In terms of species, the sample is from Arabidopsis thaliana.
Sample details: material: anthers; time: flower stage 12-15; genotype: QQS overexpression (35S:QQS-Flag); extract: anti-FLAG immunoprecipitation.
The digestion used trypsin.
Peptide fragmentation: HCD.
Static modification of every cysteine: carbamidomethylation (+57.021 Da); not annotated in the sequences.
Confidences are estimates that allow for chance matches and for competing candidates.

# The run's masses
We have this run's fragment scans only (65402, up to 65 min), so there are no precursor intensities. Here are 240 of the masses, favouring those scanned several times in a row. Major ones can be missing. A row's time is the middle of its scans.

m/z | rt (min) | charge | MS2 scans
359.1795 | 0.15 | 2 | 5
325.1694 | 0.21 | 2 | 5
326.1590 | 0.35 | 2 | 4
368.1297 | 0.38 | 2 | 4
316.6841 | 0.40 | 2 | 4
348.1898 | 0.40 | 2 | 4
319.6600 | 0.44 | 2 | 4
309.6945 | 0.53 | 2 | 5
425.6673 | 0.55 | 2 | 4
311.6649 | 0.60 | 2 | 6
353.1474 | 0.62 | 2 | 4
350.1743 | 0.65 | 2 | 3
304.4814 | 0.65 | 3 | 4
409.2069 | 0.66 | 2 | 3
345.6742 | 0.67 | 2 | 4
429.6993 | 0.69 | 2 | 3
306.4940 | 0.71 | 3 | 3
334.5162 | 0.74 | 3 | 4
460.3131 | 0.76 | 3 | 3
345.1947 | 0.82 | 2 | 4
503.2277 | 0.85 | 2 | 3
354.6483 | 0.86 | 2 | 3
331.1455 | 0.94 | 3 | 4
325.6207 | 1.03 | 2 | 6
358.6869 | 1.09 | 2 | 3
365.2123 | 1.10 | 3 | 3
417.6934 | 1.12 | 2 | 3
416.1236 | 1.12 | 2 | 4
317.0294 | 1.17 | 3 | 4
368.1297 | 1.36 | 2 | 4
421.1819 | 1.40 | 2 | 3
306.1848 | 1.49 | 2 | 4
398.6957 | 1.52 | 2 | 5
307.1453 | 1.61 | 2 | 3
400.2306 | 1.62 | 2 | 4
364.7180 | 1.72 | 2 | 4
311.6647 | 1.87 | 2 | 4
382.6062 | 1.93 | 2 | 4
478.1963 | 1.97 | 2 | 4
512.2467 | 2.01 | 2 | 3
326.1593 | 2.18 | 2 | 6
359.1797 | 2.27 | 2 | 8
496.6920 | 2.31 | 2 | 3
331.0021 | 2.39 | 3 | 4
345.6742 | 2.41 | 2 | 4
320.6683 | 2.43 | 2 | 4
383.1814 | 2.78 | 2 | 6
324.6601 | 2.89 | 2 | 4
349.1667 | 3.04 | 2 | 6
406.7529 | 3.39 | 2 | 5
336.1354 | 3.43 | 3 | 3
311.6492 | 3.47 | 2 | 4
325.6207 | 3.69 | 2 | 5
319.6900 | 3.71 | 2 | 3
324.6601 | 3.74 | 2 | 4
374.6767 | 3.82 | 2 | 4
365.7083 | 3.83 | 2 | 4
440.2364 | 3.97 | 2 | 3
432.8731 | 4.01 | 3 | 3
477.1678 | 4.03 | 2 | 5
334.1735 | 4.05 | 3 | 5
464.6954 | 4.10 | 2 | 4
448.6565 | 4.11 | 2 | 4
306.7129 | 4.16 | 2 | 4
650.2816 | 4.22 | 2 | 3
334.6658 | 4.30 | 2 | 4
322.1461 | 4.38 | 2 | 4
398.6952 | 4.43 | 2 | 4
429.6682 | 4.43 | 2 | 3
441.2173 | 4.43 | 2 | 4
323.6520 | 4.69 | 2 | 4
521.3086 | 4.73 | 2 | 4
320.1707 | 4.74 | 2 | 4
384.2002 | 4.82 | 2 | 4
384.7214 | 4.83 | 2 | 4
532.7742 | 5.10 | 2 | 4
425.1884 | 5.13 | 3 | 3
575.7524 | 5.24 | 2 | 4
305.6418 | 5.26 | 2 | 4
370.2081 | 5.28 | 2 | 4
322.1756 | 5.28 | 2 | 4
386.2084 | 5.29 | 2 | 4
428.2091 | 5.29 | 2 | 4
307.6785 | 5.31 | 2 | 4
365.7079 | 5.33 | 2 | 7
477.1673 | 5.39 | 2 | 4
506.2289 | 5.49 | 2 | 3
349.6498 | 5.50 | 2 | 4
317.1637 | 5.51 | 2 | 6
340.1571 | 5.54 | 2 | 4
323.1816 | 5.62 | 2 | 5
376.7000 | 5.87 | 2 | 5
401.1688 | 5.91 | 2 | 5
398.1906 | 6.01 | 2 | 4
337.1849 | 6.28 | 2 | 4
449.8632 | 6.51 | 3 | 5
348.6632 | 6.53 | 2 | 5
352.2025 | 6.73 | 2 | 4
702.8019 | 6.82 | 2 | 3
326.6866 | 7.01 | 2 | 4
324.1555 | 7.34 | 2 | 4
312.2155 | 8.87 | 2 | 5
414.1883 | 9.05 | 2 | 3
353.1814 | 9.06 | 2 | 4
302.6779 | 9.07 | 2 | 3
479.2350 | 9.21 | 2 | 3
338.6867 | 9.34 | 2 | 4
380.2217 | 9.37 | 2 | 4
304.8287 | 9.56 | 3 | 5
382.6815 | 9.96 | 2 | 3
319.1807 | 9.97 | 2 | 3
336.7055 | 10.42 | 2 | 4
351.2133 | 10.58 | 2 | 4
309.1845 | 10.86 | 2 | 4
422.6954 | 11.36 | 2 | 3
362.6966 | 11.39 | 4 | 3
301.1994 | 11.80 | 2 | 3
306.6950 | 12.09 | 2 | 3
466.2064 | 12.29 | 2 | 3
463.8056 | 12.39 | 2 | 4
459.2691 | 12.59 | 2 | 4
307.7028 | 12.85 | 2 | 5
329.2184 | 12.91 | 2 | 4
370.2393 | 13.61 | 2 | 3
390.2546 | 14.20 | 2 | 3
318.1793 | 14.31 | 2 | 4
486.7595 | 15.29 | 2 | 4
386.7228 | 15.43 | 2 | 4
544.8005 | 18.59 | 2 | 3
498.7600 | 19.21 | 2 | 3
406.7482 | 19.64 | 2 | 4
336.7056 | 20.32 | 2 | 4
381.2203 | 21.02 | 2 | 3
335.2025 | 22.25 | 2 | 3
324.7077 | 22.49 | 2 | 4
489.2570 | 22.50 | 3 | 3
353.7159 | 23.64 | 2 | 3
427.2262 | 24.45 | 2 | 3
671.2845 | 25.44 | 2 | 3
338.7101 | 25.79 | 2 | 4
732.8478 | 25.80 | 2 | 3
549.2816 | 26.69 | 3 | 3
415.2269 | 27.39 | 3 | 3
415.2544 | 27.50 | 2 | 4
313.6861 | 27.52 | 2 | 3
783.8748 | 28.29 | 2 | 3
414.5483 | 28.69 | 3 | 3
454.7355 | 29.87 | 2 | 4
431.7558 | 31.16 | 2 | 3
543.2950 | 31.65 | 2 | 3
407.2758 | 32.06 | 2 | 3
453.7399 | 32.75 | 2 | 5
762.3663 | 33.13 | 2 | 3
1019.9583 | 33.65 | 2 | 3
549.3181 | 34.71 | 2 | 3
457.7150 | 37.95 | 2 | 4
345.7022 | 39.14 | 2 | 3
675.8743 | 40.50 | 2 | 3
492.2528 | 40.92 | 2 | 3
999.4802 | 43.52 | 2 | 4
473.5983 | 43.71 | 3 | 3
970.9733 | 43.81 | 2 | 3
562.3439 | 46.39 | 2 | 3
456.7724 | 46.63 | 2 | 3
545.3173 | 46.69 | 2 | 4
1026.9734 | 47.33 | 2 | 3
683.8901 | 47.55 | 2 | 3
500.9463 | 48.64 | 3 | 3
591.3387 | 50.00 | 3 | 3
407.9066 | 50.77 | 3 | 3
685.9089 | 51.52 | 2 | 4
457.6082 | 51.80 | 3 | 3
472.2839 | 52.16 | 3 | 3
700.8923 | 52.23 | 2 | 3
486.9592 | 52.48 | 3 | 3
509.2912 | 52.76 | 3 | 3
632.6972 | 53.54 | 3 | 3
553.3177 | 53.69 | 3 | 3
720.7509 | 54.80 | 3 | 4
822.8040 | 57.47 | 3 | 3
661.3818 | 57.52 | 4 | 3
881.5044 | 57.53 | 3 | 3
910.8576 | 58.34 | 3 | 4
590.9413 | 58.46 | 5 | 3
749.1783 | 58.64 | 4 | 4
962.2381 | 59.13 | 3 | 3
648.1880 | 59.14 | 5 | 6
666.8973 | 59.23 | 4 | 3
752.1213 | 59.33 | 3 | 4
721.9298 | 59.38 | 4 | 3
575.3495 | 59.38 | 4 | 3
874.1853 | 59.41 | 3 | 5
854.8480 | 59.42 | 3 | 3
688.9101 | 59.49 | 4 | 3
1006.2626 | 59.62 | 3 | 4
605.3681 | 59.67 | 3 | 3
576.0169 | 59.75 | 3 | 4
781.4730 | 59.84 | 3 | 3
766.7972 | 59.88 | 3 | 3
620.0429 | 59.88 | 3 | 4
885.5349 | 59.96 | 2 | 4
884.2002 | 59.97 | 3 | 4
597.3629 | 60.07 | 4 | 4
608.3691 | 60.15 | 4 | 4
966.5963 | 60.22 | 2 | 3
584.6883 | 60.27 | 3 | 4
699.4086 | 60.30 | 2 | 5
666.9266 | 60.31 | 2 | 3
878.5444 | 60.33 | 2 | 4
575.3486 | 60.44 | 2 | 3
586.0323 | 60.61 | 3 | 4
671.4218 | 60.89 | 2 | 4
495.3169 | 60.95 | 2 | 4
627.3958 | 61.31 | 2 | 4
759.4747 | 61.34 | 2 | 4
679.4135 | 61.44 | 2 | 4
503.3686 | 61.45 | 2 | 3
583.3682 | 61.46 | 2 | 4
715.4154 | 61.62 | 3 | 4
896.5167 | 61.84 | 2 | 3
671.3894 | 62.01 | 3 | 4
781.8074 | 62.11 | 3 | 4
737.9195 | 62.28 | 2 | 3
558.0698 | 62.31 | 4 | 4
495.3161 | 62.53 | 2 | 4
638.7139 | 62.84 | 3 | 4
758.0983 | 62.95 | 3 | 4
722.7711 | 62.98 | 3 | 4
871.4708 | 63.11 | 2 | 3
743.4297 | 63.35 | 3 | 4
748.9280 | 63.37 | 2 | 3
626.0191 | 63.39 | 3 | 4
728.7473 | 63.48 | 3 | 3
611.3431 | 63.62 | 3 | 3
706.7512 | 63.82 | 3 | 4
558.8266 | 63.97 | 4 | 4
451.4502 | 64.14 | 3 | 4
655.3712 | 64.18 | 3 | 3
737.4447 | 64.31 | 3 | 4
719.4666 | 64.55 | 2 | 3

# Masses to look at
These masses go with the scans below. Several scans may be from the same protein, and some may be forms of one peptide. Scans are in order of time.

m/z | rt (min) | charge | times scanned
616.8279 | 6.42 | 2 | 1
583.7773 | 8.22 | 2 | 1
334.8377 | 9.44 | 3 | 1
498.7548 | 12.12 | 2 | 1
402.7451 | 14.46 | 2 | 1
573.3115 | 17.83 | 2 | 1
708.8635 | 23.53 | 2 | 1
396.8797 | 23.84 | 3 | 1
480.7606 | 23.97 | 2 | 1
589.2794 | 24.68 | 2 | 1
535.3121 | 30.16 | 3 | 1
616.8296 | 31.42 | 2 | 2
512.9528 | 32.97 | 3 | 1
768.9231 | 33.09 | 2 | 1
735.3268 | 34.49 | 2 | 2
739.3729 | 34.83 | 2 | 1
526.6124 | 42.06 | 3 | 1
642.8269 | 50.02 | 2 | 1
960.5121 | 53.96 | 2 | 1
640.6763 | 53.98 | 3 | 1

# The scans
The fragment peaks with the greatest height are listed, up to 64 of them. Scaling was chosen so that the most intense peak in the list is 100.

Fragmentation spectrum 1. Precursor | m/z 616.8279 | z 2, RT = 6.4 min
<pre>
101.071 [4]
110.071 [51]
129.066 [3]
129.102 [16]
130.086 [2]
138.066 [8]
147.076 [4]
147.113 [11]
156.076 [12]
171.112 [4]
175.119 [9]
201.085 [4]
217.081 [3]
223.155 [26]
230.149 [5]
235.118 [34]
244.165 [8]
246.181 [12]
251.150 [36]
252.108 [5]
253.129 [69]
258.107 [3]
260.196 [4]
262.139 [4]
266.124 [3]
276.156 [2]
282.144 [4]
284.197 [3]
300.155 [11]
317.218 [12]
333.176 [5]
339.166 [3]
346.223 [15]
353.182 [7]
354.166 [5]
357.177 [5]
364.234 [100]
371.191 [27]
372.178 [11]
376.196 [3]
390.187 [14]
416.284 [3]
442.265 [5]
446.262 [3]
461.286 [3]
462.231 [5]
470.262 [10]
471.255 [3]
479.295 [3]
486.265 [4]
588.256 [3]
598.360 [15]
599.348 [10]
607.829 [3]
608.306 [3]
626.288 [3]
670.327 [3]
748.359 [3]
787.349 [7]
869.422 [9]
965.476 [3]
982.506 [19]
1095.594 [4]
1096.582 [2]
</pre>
Peak annotations:
- 147.113: y1 +K
- 462.231: y5
- 670.327: y7 +AH
- 869.422: y9 +AQ
- 982.506: y10 +I
- 1095.594: y11 +L
- 251.150: b2 +HL
- 364.234: b3 +I
- 129.102: y1-H2O
- 130.086: y1-NH3
- 965.476: y10-NH3
- 346.223: b3-H2O
- 223.155: a2
- 607.829: parent-H2O++
- 252.108: internal HN
- 101.071: immonium Q
- 110.071: immonium H
Match: HLIAQAHNGSGK, very strong

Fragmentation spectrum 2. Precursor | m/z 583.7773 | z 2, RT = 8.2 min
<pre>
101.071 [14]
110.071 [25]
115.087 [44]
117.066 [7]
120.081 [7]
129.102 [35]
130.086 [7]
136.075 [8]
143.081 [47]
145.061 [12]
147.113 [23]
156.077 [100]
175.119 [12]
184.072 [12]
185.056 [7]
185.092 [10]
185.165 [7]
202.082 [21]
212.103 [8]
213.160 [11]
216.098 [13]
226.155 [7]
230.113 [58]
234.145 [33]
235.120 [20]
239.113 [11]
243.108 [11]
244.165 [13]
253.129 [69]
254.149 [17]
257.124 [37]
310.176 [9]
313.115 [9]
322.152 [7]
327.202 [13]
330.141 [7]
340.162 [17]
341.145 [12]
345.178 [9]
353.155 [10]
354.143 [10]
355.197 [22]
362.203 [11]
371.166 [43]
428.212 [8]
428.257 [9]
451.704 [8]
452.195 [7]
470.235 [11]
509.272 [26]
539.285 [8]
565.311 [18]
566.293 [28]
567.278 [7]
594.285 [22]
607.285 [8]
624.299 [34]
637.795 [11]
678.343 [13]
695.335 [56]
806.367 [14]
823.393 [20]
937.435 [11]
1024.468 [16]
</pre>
Peak annotations:
- 147.113: y1 +K
- 234.145: y2 +S
- 362.203: y3 +Q
- 509.272: y4 +F
- 624.299: y5 +D
- 695.335: y6 +A
- 823.393: y7 +Q
- 937.435: y8 +N
- 1024.468: y9 +S
- 143.081: b2 +AA
- 230.113: b3 +S
- 129.102: y1-H2O
- 130.086: y1-NH3
- 345.178: y3-NH3
- 806.367: y7-NH3
- 212.103: b3-H2O
- 115.087: a2
- 330.141: internal SNQ
- 101.071: immonium Q
- 120.081: immonium F
Match: AASNQADFQSK, very strong

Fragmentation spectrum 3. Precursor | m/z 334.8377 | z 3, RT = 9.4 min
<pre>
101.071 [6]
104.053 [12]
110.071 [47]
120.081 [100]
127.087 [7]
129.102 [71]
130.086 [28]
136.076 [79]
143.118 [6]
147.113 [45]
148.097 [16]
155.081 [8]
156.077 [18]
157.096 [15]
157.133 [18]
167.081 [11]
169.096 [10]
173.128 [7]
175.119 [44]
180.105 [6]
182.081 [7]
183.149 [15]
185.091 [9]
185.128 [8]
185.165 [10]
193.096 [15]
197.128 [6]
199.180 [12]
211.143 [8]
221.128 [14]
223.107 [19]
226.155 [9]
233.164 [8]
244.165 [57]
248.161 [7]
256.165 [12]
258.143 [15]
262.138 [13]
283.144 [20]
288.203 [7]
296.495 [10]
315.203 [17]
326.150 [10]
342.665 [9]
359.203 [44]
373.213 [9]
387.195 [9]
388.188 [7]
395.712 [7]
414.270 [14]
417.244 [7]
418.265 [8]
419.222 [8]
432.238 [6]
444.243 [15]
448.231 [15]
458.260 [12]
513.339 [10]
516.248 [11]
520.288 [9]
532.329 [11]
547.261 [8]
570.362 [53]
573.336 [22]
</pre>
Peak annotations:
- 147.113: y1 +K
- 395.712: y6++
- 444.243: y7++ +P
- 296.495: y7+++
- 516.248: b4
- 129.102: y1-H2O
- 130.086: y1-NH3
- 258.143: y2-NH3
- 387.195: y6-NH3++
- 185.091: a2
- 101.071: immonium Q
- 120.081: immonium F
Match: DPFRPDQK, very strong

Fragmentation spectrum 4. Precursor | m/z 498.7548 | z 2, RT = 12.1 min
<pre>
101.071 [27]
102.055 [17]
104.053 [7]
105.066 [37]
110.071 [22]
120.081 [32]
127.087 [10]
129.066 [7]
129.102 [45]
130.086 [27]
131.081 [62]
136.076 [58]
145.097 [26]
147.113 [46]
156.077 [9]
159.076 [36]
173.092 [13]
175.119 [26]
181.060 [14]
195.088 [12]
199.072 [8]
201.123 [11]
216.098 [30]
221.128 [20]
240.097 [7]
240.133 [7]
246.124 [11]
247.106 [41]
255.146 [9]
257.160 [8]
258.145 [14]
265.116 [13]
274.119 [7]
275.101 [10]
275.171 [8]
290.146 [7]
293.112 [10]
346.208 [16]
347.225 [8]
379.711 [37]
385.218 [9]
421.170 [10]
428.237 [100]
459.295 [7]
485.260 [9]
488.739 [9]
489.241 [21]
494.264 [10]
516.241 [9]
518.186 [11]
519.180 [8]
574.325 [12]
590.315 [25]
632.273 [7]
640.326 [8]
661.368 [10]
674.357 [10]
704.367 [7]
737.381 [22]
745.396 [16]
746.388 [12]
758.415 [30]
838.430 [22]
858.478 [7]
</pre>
Peak annotations:
- 147.113: y1 +K
- 347.225: y3 +TV
- 590.315: y5 +NE
- 737.381: y6 +F
- 838.430: y7 +T
- 159.076: b2 +SA
- 129.102: y1-H2O
- 130.086: y1-NH3
- 632.273: b6-H2O
- 131.081: a2
- 102.055: immonium E
- 120.081: immonium F
Match: SATFNETVK, very strong

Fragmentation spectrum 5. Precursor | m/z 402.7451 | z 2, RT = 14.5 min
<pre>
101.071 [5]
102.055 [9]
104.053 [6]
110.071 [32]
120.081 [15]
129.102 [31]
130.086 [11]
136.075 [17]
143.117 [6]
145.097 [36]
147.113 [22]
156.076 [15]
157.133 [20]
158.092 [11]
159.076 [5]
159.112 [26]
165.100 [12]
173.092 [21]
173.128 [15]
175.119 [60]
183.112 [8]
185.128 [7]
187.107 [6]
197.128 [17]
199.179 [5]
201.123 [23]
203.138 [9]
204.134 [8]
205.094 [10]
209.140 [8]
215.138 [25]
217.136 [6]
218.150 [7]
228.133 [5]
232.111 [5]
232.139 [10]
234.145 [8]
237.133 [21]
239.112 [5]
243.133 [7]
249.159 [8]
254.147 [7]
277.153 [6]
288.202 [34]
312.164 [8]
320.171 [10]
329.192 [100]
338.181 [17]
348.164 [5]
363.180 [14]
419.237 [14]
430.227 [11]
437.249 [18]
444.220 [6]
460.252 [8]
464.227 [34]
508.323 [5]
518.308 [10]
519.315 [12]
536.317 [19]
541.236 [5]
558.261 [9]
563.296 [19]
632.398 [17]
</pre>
Peak annotations:
- 147.113: y1 +K
- 234.145: y2 +S
- 519.315: y5 +ATL
- 632.398: y6 +L
- 173.092: b2 +TA
- 129.102: y1-H2O
- 130.086: y1-NH3
- 145.097: a2
Match: TALATLSK, strong

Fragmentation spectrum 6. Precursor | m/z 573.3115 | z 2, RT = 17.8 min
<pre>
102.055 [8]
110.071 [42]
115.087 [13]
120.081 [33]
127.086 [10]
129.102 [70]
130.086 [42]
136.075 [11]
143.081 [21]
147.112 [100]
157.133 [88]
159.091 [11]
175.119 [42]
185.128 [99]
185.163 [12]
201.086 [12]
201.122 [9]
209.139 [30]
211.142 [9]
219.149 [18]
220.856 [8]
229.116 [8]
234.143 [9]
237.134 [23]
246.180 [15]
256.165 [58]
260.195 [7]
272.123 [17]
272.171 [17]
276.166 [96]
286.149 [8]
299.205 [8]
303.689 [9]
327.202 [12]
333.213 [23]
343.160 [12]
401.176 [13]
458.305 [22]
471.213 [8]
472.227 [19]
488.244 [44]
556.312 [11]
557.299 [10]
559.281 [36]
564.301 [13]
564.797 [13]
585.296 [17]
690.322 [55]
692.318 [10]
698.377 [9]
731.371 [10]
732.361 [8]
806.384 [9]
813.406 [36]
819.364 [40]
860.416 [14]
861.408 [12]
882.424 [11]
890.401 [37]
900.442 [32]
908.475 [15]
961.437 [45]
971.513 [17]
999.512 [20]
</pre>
Peak annotations:
- 147.112: y1 +K
- 246.180: y2 +V
- 333.213: y3 +S
- 286.149: b2 +RE
- 401.176: b3 +D
- 585.296: b5 +LA
- 698.377: b6 +L
- 813.406: b7 +D
- 900.442: b8 +S
- 999.512: b9 +V
- 129.102: y1-H2O
- 130.086: y1-NH3
- 971.513: y9-H2O
- 882.424: b8-H2O
- 557.299: a5
- 564.301: parent-H2O++
- 564.797: parent-NH3++
- 102.055: immonium E
Match: REDLALDSVK, very strong
Probable co-eluting peptide: ALAAEMAPDTR/2 at m/z 573.29, with y1 175.119, b2 185.128, b3 256.165, y2 276.166, b4 327.202, y4 488.244, y5 559.281, y6 690.322, y7 819.364, y8 890.401, y9 961.437

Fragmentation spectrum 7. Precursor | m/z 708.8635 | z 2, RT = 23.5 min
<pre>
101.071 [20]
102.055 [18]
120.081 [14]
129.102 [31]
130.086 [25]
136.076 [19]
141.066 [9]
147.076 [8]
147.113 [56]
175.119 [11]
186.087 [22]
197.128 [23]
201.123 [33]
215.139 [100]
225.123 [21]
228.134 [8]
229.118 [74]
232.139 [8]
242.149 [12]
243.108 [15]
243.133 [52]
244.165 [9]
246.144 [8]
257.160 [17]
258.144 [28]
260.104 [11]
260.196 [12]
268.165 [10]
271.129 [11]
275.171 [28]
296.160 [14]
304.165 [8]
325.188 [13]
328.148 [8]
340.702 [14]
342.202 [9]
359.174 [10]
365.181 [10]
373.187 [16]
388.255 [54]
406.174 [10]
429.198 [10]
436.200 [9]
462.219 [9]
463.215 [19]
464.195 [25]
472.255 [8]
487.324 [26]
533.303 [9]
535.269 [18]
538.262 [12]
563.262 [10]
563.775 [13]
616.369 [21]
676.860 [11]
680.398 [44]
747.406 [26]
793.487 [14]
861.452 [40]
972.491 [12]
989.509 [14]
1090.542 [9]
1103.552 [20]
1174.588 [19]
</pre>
Peak annotations:
- 147.113: y1 +K
- 275.171: y2 +Q
- 388.255: y3 +L
- 487.324: y4 +V
- 616.369: y5 +E
- 747.406: y6 +M
- 861.452: y7 +N
- 989.509: y8 +Q
- 1103.552: y9 +N
- 1174.588: y10 +A
- 243.133: b2 +EL
- 129.102: y1-H2O
- 130.086: y1-NH3
- 257.160: y2-H2O
- 258.144: y2-NH3
- 972.491: y8-NH3
- 225.123: b2-H2O
- 296.160: b3-H2O
- 538.262: b5-H2O
- 102.055: a1
- 215.139: a2
- 186.087: internal AN
- 201.123: internal EV-CO
- 229.118: internal EV
- 242.149: internal LQ
- 243.108: internal NQ
- 342.202: internal EVL
- 101.071: immonium Q
Match: ELANQNMEVLQK, very strong

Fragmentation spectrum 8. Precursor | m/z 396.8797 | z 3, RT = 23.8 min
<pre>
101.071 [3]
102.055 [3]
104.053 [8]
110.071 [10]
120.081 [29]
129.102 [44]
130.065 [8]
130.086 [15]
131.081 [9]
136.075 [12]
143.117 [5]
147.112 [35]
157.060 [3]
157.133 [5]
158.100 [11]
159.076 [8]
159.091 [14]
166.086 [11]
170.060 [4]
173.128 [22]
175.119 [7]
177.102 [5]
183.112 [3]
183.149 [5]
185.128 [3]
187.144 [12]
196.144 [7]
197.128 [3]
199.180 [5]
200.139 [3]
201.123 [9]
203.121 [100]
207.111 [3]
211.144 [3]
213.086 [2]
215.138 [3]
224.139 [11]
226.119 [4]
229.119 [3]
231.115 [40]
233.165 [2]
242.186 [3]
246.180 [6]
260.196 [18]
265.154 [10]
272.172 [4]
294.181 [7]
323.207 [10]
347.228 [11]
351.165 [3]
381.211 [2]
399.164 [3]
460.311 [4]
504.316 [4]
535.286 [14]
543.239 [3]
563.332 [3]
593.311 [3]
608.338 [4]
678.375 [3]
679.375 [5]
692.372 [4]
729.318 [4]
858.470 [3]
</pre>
Peak annotations:
- 147.112: y1 +K
- 246.180: y2 +V
- 347.228: y3 +T
- 460.311: y4 +I
- 381.211: y6++ +DW
- 858.470: y7 +P
- 166.086: b3++ +SDK
- 543.239: b5 +PD
- 729.318: b6 +W
- 129.102: y1-H2O
- 130.086: y1-NH3
- 159.091: immonium W
Match: SDKPDWITVK, very strong

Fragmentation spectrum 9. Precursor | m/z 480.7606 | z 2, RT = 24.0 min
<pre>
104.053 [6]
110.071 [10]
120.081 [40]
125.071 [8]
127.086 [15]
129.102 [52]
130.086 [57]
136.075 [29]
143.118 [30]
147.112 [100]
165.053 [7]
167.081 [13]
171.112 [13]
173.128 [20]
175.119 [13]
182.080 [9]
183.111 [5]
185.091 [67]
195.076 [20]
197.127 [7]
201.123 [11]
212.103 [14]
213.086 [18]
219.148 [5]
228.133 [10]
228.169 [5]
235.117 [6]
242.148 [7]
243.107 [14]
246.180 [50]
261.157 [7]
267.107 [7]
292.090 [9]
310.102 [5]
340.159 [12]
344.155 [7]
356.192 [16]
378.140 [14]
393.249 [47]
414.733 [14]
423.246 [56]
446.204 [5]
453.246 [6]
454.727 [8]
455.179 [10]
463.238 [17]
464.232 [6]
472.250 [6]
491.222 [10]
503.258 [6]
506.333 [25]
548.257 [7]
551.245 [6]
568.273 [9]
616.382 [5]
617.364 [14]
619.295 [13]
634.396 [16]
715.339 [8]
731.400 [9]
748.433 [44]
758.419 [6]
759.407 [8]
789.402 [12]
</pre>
Peak annotations:
- 147.112: y1 +K
- 246.180: y2 +V
- 393.249: y3 +F
- 506.333: y4 +L
- 634.396: y5 +Q
- 748.433: y6 +N
- 423.246: y7++ +P
- 213.086: b2 +DP
- 568.273: b5 +NQL
- 715.339: b6 +F
- 129.102: y1-H2O
- 130.086: y1-NH3
- 228.169: y2-H2O
- 617.364: y5-NH3
- 731.400: y6-NH3
- 414.733: y7-NH3++
- 195.076: b2-H2O
- 310.102: b3-NH3
- 551.245: b5-NH3
- 185.091: a2
- 472.250: parent-NH3++
- 212.103: internal PN
- 242.148: internal QL
- 243.107: internal NQ
- 261.157: internal LF
- 340.159: internal PNQ
- 356.192: internal NQL
- 453.246: internal PNQL
- 503.258: internal NQLF
- 120.081: immonium F
Match: DPNQLFVK, very strong

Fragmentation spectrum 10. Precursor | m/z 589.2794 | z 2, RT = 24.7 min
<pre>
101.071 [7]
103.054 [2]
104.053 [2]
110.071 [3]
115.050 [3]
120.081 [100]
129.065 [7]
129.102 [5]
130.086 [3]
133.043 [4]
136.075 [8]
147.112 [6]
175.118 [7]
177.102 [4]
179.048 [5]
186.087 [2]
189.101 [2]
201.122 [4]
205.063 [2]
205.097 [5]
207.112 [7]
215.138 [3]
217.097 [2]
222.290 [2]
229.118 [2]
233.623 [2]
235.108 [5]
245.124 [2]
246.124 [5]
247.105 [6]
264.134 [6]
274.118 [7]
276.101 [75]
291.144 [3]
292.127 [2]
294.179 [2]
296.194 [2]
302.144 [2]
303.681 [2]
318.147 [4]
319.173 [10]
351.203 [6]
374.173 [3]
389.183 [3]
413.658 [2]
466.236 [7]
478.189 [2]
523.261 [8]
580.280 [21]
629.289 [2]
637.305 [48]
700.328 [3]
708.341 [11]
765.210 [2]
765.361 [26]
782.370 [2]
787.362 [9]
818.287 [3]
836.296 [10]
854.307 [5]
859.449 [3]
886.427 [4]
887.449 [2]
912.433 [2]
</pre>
Peak annotations:
- 147.112: y1 +K
- 294.179: y2 +F
- 351.203: y3 +G
- 466.236: y4 +D
- 629.289: y5 +Y
- 700.328: y6 +A
- 787.362: y7 +S
- 886.427: y8 +V
- 292.127: b2 +QY
- 129.102: y1-H2O
- 130.086: y1-NH3
- 274.118: b2-H2O
- 374.173: b3-NH3
- 101.071: a1
- 264.134: a2
- 580.280: parent-H2O++
- 120.081: immonium F
- 136.075: immonium Y
Match: QYVSAYDGFK, very strong

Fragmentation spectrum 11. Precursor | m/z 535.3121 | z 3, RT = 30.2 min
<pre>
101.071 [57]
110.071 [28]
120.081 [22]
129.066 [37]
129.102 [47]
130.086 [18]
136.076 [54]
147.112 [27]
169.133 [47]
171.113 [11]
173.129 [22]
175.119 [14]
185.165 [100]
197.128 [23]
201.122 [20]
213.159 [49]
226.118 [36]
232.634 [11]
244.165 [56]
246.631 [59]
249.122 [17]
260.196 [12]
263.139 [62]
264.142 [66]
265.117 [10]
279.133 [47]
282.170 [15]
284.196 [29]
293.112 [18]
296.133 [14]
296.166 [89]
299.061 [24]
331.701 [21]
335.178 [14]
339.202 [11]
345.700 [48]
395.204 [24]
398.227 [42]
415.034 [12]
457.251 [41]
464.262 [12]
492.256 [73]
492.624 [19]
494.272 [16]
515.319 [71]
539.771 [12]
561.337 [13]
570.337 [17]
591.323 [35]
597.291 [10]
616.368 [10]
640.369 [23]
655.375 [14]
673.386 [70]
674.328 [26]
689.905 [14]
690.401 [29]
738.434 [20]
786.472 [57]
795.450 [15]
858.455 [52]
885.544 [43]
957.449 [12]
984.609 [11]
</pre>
Peak annotations:
- 147.112: y1 +K
- 260.196: y2 +L
- 515.319: y5 +PGT
- 616.368: y6 +T
- 673.386: y7 +G
- 786.472: y8 +I
- 885.544: y9 +V
- 984.609: y10 +V
- 561.337: y11++ +H
- 640.369: y13++ +SA
- 689.905: y14++ +V
- 738.434: y15++ +P
- 492.624: y15+++
- 129.066: b2 +GA
- 226.118: b3 +P
- 129.102: y1-H2O
- 130.086: y1-NH3
- 201.122: y4-NH3++
- 655.375: y7-H2O
- 101.071: a2
- 296.133: internal SAH
- 395.204: internal VSAH
- 492.256: internal PVSAH
- 591.323: internal PVSAHV
- 110.071: immonium H
Match: GAPVSAHVVIGTPGTLK, very strong

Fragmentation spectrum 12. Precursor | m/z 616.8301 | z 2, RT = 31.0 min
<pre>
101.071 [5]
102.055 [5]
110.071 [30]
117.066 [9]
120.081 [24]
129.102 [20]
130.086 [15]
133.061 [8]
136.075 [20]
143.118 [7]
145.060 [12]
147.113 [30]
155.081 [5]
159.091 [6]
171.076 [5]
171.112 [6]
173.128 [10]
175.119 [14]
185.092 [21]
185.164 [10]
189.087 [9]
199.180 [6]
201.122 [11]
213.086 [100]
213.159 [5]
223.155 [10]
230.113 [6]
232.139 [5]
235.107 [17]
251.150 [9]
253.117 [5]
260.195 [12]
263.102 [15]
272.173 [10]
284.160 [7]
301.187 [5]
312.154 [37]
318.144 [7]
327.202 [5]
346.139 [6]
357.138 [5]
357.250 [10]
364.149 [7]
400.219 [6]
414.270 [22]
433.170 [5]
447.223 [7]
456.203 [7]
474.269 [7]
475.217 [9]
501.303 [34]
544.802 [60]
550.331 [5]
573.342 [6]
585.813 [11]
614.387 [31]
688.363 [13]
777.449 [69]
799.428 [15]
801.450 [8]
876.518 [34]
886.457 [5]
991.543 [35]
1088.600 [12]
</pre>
Peak annotations:
- 147.113: y1 +K
- 260.195: y2 +I
- 357.250: y3 +P
- 414.270: y4 +G
- 501.303: y5 +S
- 614.387: y6 +L
- 777.449: y7 +Y
- 876.518: y8 +V
- 991.543: y9 +D
- 1088.600: y10 +P
- 544.802: y10++
- 145.060: b2 +GS
- 357.138: b4 +PD
- 456.203: b5 +V
- 129.102: y1-H2O
- 130.086: y1-NH3
- 117.066: a2
- 155.081: internal GP
- 173.128: internal LS-CO
- 185.092: internal SP
- 201.122: internal LS
- 213.086: internal PD
- 312.154: internal PDV
- 475.217: internal PDVY
- 136.075: immonium Y
Match: GSPDVYLSGPIK, very strong

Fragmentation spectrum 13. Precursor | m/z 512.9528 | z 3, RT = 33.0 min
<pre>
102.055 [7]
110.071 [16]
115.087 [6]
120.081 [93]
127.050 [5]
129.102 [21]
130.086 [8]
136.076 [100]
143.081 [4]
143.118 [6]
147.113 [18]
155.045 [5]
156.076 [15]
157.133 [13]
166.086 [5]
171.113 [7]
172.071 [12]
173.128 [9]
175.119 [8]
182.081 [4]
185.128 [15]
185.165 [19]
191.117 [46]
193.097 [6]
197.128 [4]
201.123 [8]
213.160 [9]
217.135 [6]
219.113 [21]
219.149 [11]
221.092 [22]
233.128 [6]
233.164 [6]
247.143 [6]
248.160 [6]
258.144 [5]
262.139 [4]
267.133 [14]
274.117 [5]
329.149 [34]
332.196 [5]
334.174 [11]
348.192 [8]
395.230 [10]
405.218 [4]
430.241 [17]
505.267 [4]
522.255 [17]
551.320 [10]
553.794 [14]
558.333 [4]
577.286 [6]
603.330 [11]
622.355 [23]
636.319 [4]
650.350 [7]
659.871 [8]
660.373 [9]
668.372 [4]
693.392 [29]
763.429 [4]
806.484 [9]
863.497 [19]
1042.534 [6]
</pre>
Peak annotations:
- 147.113: y1 +K
- 262.139: y2 +D
- 522.255: y4 +PY
- 650.350: y5 +K
- 763.429: y6 +L
- 553.794: y9++ +TNQ
- 603.330: y10++ +V
- 659.871: y11++ +L
- 219.113: b2 +AF
- 332.196: b3 +L
- 129.102: y1-H2O
- 130.086: y1-NH3
- 191.117: a2
- 173.128: internal VT-CO
- 185.165: internal LV-CO
- 201.123: internal VT
- 213.160: internal LV
- 120.081: immonium F
- 136.076: immonium Y
- 660.373: y11++ iso1
Match: AFLVTNQLKPYDK, very strong
Probable co-eluting peptide: YGLAAGVFTK/2 at m/z 513.78, with b2 221.092, y2 248.160, b3 334.174, y3 395.230, y5 551.320, y6 622.355, y7 693.392, y9 863.497

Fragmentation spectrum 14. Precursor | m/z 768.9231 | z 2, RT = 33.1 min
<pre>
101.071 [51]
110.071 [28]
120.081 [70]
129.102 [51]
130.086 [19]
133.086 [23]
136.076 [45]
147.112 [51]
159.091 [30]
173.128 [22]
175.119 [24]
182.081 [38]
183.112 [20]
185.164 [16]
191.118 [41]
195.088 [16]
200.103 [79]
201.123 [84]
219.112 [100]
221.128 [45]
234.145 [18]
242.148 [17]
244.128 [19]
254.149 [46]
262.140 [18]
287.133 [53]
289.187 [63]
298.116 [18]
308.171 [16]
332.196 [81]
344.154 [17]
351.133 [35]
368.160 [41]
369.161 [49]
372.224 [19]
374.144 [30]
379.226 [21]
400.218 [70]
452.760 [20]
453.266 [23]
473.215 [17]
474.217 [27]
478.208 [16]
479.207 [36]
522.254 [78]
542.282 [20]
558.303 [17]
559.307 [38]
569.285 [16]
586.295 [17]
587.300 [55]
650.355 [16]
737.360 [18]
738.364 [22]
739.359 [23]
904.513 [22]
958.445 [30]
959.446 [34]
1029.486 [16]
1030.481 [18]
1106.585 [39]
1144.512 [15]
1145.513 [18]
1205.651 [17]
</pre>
Same neutral mass as scan 13, at another charge and at about the same time. Recurring here: scan 13's b2, b3, y1, y2, y4 and y5.
Peak annotations:
- 147.112: y1 +K
- 262.140: y2 +D
- 522.254: y4 +PY
- 650.355: y5 +K
- 1106.585: y9
- 1205.651: y10 +V
- 219.112: b2 +AF
- 332.196: b3 +L
- 129.102: y1-H2O
- 130.086: y1-NH3
- 244.128: y2-H2O
- 191.118: a2
- 344.154: internal TNQ
- 101.071: immonium Q
- 120.081: immonium F
- 136.076: immonium Y
Match: AFLVTNQLKPYDK, very strong

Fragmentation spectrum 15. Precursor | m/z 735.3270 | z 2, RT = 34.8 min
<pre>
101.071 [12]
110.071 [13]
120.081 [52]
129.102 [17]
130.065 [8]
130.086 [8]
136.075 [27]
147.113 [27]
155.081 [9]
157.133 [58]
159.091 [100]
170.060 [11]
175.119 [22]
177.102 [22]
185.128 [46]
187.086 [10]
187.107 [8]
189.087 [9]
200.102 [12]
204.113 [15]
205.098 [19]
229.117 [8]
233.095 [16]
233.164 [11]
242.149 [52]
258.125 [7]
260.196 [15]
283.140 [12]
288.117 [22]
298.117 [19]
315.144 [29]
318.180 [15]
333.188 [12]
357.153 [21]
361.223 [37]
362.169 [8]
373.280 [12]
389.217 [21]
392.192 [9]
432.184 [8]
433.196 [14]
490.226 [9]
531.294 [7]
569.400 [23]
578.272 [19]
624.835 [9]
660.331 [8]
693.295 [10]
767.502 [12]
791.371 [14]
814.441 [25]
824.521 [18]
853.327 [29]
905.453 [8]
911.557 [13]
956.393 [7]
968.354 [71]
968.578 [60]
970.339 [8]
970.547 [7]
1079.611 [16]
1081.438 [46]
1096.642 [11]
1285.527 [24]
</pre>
Peak annotations:
- 175.119: y1 +R
- 333.188: y3 +SA
- 578.272: y5 +NM
- 693.295: y6 +D
- 853.327: y7 +C
- 968.354: y8 +D
- 1081.438: y9 +I
- 1285.527: y11 +GF
- 185.128: b2 +AL
- 242.149: b3 +G
- 389.217: b4 +F
- 157.133: a2
- 361.223: a4
- 318.180: internal LGF
- 120.081: immonium F
Match: ALGFIDCDNMSAR, very strong

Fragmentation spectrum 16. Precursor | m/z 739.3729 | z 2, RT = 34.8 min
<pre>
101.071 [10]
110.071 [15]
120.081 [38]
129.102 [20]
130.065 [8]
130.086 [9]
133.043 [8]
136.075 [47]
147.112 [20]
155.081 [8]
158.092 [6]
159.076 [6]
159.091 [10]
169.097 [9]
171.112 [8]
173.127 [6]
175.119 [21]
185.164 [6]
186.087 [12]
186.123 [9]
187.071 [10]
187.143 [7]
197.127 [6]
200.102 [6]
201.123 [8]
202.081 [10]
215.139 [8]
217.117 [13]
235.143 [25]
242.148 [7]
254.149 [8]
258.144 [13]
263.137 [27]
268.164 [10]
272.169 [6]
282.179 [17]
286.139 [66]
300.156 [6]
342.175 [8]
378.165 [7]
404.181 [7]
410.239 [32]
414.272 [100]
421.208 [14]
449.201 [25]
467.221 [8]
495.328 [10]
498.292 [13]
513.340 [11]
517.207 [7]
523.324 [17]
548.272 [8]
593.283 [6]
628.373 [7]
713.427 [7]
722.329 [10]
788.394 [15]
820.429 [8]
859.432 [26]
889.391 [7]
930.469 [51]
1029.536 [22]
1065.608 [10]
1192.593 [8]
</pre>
Peak annotations:
- 147.112: y1 +K
- 414.272: y4 +PGI
- 513.340: y5 +V
- 788.394: y7 +CD
- 859.432: y8 +A
- 930.469: y9 +A
- 1029.536: y10 +V
- 1192.593: y11 +Y
- 187.071: b2 +AD
- 286.139: b3 +V
- 449.201: b4 +Y
- 548.272: b5 +V
- 129.102: y1-H2O
- 130.086: y1-NH3
- 159.076: a2
- 258.144: a3
- 421.208: a4
- 155.081: internal PG
- 171.112: internal VA
- 197.127: internal VP
- 235.143: internal VY-CO
- 242.148: internal VAA
- 254.149: internal VPG
- 263.137: internal VY
- 268.164: internal PGI
- 378.165: internal DVY
- 133.043: immonium C(cam)
- 136.075: immonium Y
Match: ADVYVAACDVPGIK, very strong

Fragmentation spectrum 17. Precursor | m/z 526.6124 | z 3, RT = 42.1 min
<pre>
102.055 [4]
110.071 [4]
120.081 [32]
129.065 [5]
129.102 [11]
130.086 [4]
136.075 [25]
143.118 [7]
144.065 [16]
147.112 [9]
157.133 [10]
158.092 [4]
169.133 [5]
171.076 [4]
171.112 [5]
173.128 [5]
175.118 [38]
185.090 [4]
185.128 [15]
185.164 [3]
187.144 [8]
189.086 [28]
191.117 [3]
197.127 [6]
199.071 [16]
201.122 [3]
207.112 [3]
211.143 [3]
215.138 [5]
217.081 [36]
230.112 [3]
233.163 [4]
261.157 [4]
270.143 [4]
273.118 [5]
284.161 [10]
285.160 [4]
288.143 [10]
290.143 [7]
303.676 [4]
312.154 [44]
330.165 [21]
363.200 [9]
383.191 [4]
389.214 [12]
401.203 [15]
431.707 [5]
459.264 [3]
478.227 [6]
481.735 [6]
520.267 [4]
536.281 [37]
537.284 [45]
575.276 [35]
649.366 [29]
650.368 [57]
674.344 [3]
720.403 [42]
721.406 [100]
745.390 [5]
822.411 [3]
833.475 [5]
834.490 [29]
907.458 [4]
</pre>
Peak annotations:
- 175.118: y1 +R
- 363.200: y3 +ST
- 478.227: y4 +D
- 575.276: y5 +P
- 288.143: y5++
- 674.344: y6 +V
- 745.390: y7 +A
- 520.267: b5
- 158.092: y1-NH3
- 102.055: immonium E
- 120.081: immonium F
Match: FTGITAELAVPDSTR, very strong

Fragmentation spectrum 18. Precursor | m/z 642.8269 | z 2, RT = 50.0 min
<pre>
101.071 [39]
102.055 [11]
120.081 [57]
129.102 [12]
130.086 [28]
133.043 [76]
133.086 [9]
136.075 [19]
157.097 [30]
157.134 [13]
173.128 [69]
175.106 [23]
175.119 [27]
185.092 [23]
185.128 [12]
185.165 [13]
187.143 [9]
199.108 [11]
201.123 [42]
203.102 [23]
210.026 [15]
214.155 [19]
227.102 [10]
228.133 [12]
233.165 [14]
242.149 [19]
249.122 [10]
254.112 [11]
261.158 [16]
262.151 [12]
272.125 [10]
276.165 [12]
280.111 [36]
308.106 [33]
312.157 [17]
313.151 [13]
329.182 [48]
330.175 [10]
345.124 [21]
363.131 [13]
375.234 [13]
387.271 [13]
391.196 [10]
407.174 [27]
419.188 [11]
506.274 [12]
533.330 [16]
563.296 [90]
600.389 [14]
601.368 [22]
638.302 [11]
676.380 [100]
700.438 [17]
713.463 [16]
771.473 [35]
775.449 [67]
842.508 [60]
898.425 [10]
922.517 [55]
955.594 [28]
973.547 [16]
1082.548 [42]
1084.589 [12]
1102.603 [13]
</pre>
Peak annotations:
- 175.119: y1 +R
- 262.151: y2 +S
- 375.234: y3 +L
- 506.274: y4 +M
- 563.296: y5 +G
- 676.380: y6 +L
- 775.449: y7 +V
- 922.517: y8 +F
- 1082.548: y9 +C
- 203.102: b2 +TT
- 363.131: b3 +C
- 185.092: b2-H2O
- 345.124: b3-H2O
- 175.106: a2
- 407.174: internal CFV
- 120.081: immonium F
- 133.043: immonium C(cam)
Match: TTCFVLGMLSR, very strong

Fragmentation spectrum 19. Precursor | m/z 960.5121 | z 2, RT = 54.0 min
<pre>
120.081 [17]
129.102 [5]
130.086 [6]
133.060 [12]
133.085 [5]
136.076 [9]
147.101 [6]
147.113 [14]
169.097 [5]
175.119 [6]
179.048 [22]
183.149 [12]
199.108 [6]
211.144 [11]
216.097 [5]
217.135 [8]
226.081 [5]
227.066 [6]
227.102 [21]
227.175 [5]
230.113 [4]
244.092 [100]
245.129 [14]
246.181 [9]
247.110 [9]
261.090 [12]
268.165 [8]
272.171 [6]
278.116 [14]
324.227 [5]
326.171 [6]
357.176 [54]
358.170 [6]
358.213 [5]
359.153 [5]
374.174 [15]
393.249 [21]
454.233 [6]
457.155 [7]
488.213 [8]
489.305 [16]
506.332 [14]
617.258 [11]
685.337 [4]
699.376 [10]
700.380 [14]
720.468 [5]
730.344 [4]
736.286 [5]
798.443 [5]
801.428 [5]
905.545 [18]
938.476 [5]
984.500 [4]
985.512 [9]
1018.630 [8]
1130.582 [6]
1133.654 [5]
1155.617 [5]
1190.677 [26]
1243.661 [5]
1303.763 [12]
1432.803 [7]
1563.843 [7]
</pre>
Peak annotations:
- 147.113: y1 +K
- 246.181: y2 +V
- 393.249: y3 +F
- 506.332: y4 +I
- 720.468: y6 +TI
- 905.545: y8 +GQ
- 1018.630: y9 +I
- 1133.654: y10 +D
- 1190.677: y11 +G
- 1303.763: y12 +L
- 1432.803: y13 +E
- 1563.843: y14 +M
- 244.092: b2 +DQ
- 357.176: b3 +I
- 488.213: b4 +M
- 617.258: b5 +E
- 730.344: b6 +L
- 129.102: y1-H2O
- 130.086: y1-NH3
- 489.305: y4-NH3
- 226.081: b2-H2O
- 227.066: b2-NH3
- 216.097: a2
- 217.135: internal IM-CO
- 227.175: internal II
- 230.113: internal QT
- 245.129: internal IM
- 261.090: internal ME
- 374.174: internal IME
- 120.081: immonium F
Match: DQIMELGDIGQTIIFVK, very strong

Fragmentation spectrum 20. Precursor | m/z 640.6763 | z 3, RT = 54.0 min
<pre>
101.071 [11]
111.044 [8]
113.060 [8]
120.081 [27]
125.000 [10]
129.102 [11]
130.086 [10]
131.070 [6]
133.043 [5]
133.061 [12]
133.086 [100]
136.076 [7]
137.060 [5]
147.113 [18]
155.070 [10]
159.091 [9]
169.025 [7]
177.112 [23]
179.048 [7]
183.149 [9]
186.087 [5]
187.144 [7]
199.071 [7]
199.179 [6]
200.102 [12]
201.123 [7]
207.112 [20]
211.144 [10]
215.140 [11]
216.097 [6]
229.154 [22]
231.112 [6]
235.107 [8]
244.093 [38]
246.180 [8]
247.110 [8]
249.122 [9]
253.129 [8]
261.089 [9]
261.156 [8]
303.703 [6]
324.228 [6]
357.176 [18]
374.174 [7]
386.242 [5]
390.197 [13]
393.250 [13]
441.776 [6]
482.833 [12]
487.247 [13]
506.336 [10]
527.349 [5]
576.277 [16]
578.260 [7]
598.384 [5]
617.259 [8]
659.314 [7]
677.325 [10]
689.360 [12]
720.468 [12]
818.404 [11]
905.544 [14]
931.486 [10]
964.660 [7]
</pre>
The same neutral mass as scan 19, in a different charge state and at about the same time. Shared peaks include scan 19's b3, b5, y1, y2, y3, y4, y6 and y8.
Peak annotations:
- 147.113: y1 +K
- 246.180: y2 +V
- 393.250: y3 +F
- 506.336: y4 +I
- 720.468: y6 +TI
- 905.544: y8 +GQ
- 244.093: b2 +DQ
- 357.176: b3 +I
- 617.259: b5 +ME
- 129.102: y1-H2O
- 130.086: y1-NH3
- 229.154: y2-NH3
- 216.097: a2
- 374.174: internal IME
- 101.071: immonium Q
- 120.081: immonium F
Match: DQIMELGDIGQTIIFVK, very strong

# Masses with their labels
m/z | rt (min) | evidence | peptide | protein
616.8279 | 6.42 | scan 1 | HLIAQAHNGSGK | RH38
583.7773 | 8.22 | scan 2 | AASNQADFQSK | At1g47710
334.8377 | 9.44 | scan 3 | DPFRPDQK | ZDS1
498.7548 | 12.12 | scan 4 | SATFNETVK | RH38
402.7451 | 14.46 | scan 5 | TALATLSK | At3g58180
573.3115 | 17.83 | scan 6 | REDLALDSVK | RH38
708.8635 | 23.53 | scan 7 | ELANQNMEVLQK | RH38
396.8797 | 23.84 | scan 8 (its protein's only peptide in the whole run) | SDKPDWITVK | RPA1A (rests on one peptide)
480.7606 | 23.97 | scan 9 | DPNQLFVK | RH38
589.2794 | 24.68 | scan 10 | QYVSAYDGFK | At1g47710
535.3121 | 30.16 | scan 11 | GAPVSAHVVIGTPGTLK | RH38
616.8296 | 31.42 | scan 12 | GSPDVYLSGPIK | ZDS1
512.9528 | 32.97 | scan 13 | AFLVTNQLKPYDK | ZDS1
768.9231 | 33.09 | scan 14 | AFLVTNQLKPYDK | ZDS1
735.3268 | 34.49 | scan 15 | ALGFIDCDNMSAR | ZDS1
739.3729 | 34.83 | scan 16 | ADVYVAACDVPGIK | ZDS1
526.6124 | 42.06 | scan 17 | FTGITAELAVPDSTR | RH38
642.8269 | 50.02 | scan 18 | TTCFVLGMLSR | RH38
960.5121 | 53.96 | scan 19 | DQIMELGDIGQTIIFVK | RH38
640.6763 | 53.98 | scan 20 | DQIMELGDIGQTIIFVK | RH38

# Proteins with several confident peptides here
- Scans 1, 4, 6, 7, 9, 11, 17, 18, 19 and 20: 9 peptides of DEAD-box ATP-dependent RNA helicase 38 (RH38, Q93ZG7). These scans cover residues 133-155, 173-184, 188-202, 210-226, 280-288, 297-314 and 332-348 of its 496 residues.
- Scans 2 and 10: 2 peptides of Serpin-ZX (At1g47710, Q9S7T8). These scans cover residues 120-130 and 210-219 of its 391 residues.
- Scans 3, 12, 13, 14, 15 and 16: 5 peptides of Zeta-carotene desaturase, chloroplastic/chromoplastic (ZDS1, Q38893). These scans cover residues 167-179, 237-249, 272-283, 330-343 and 488-495 of its 558 residues.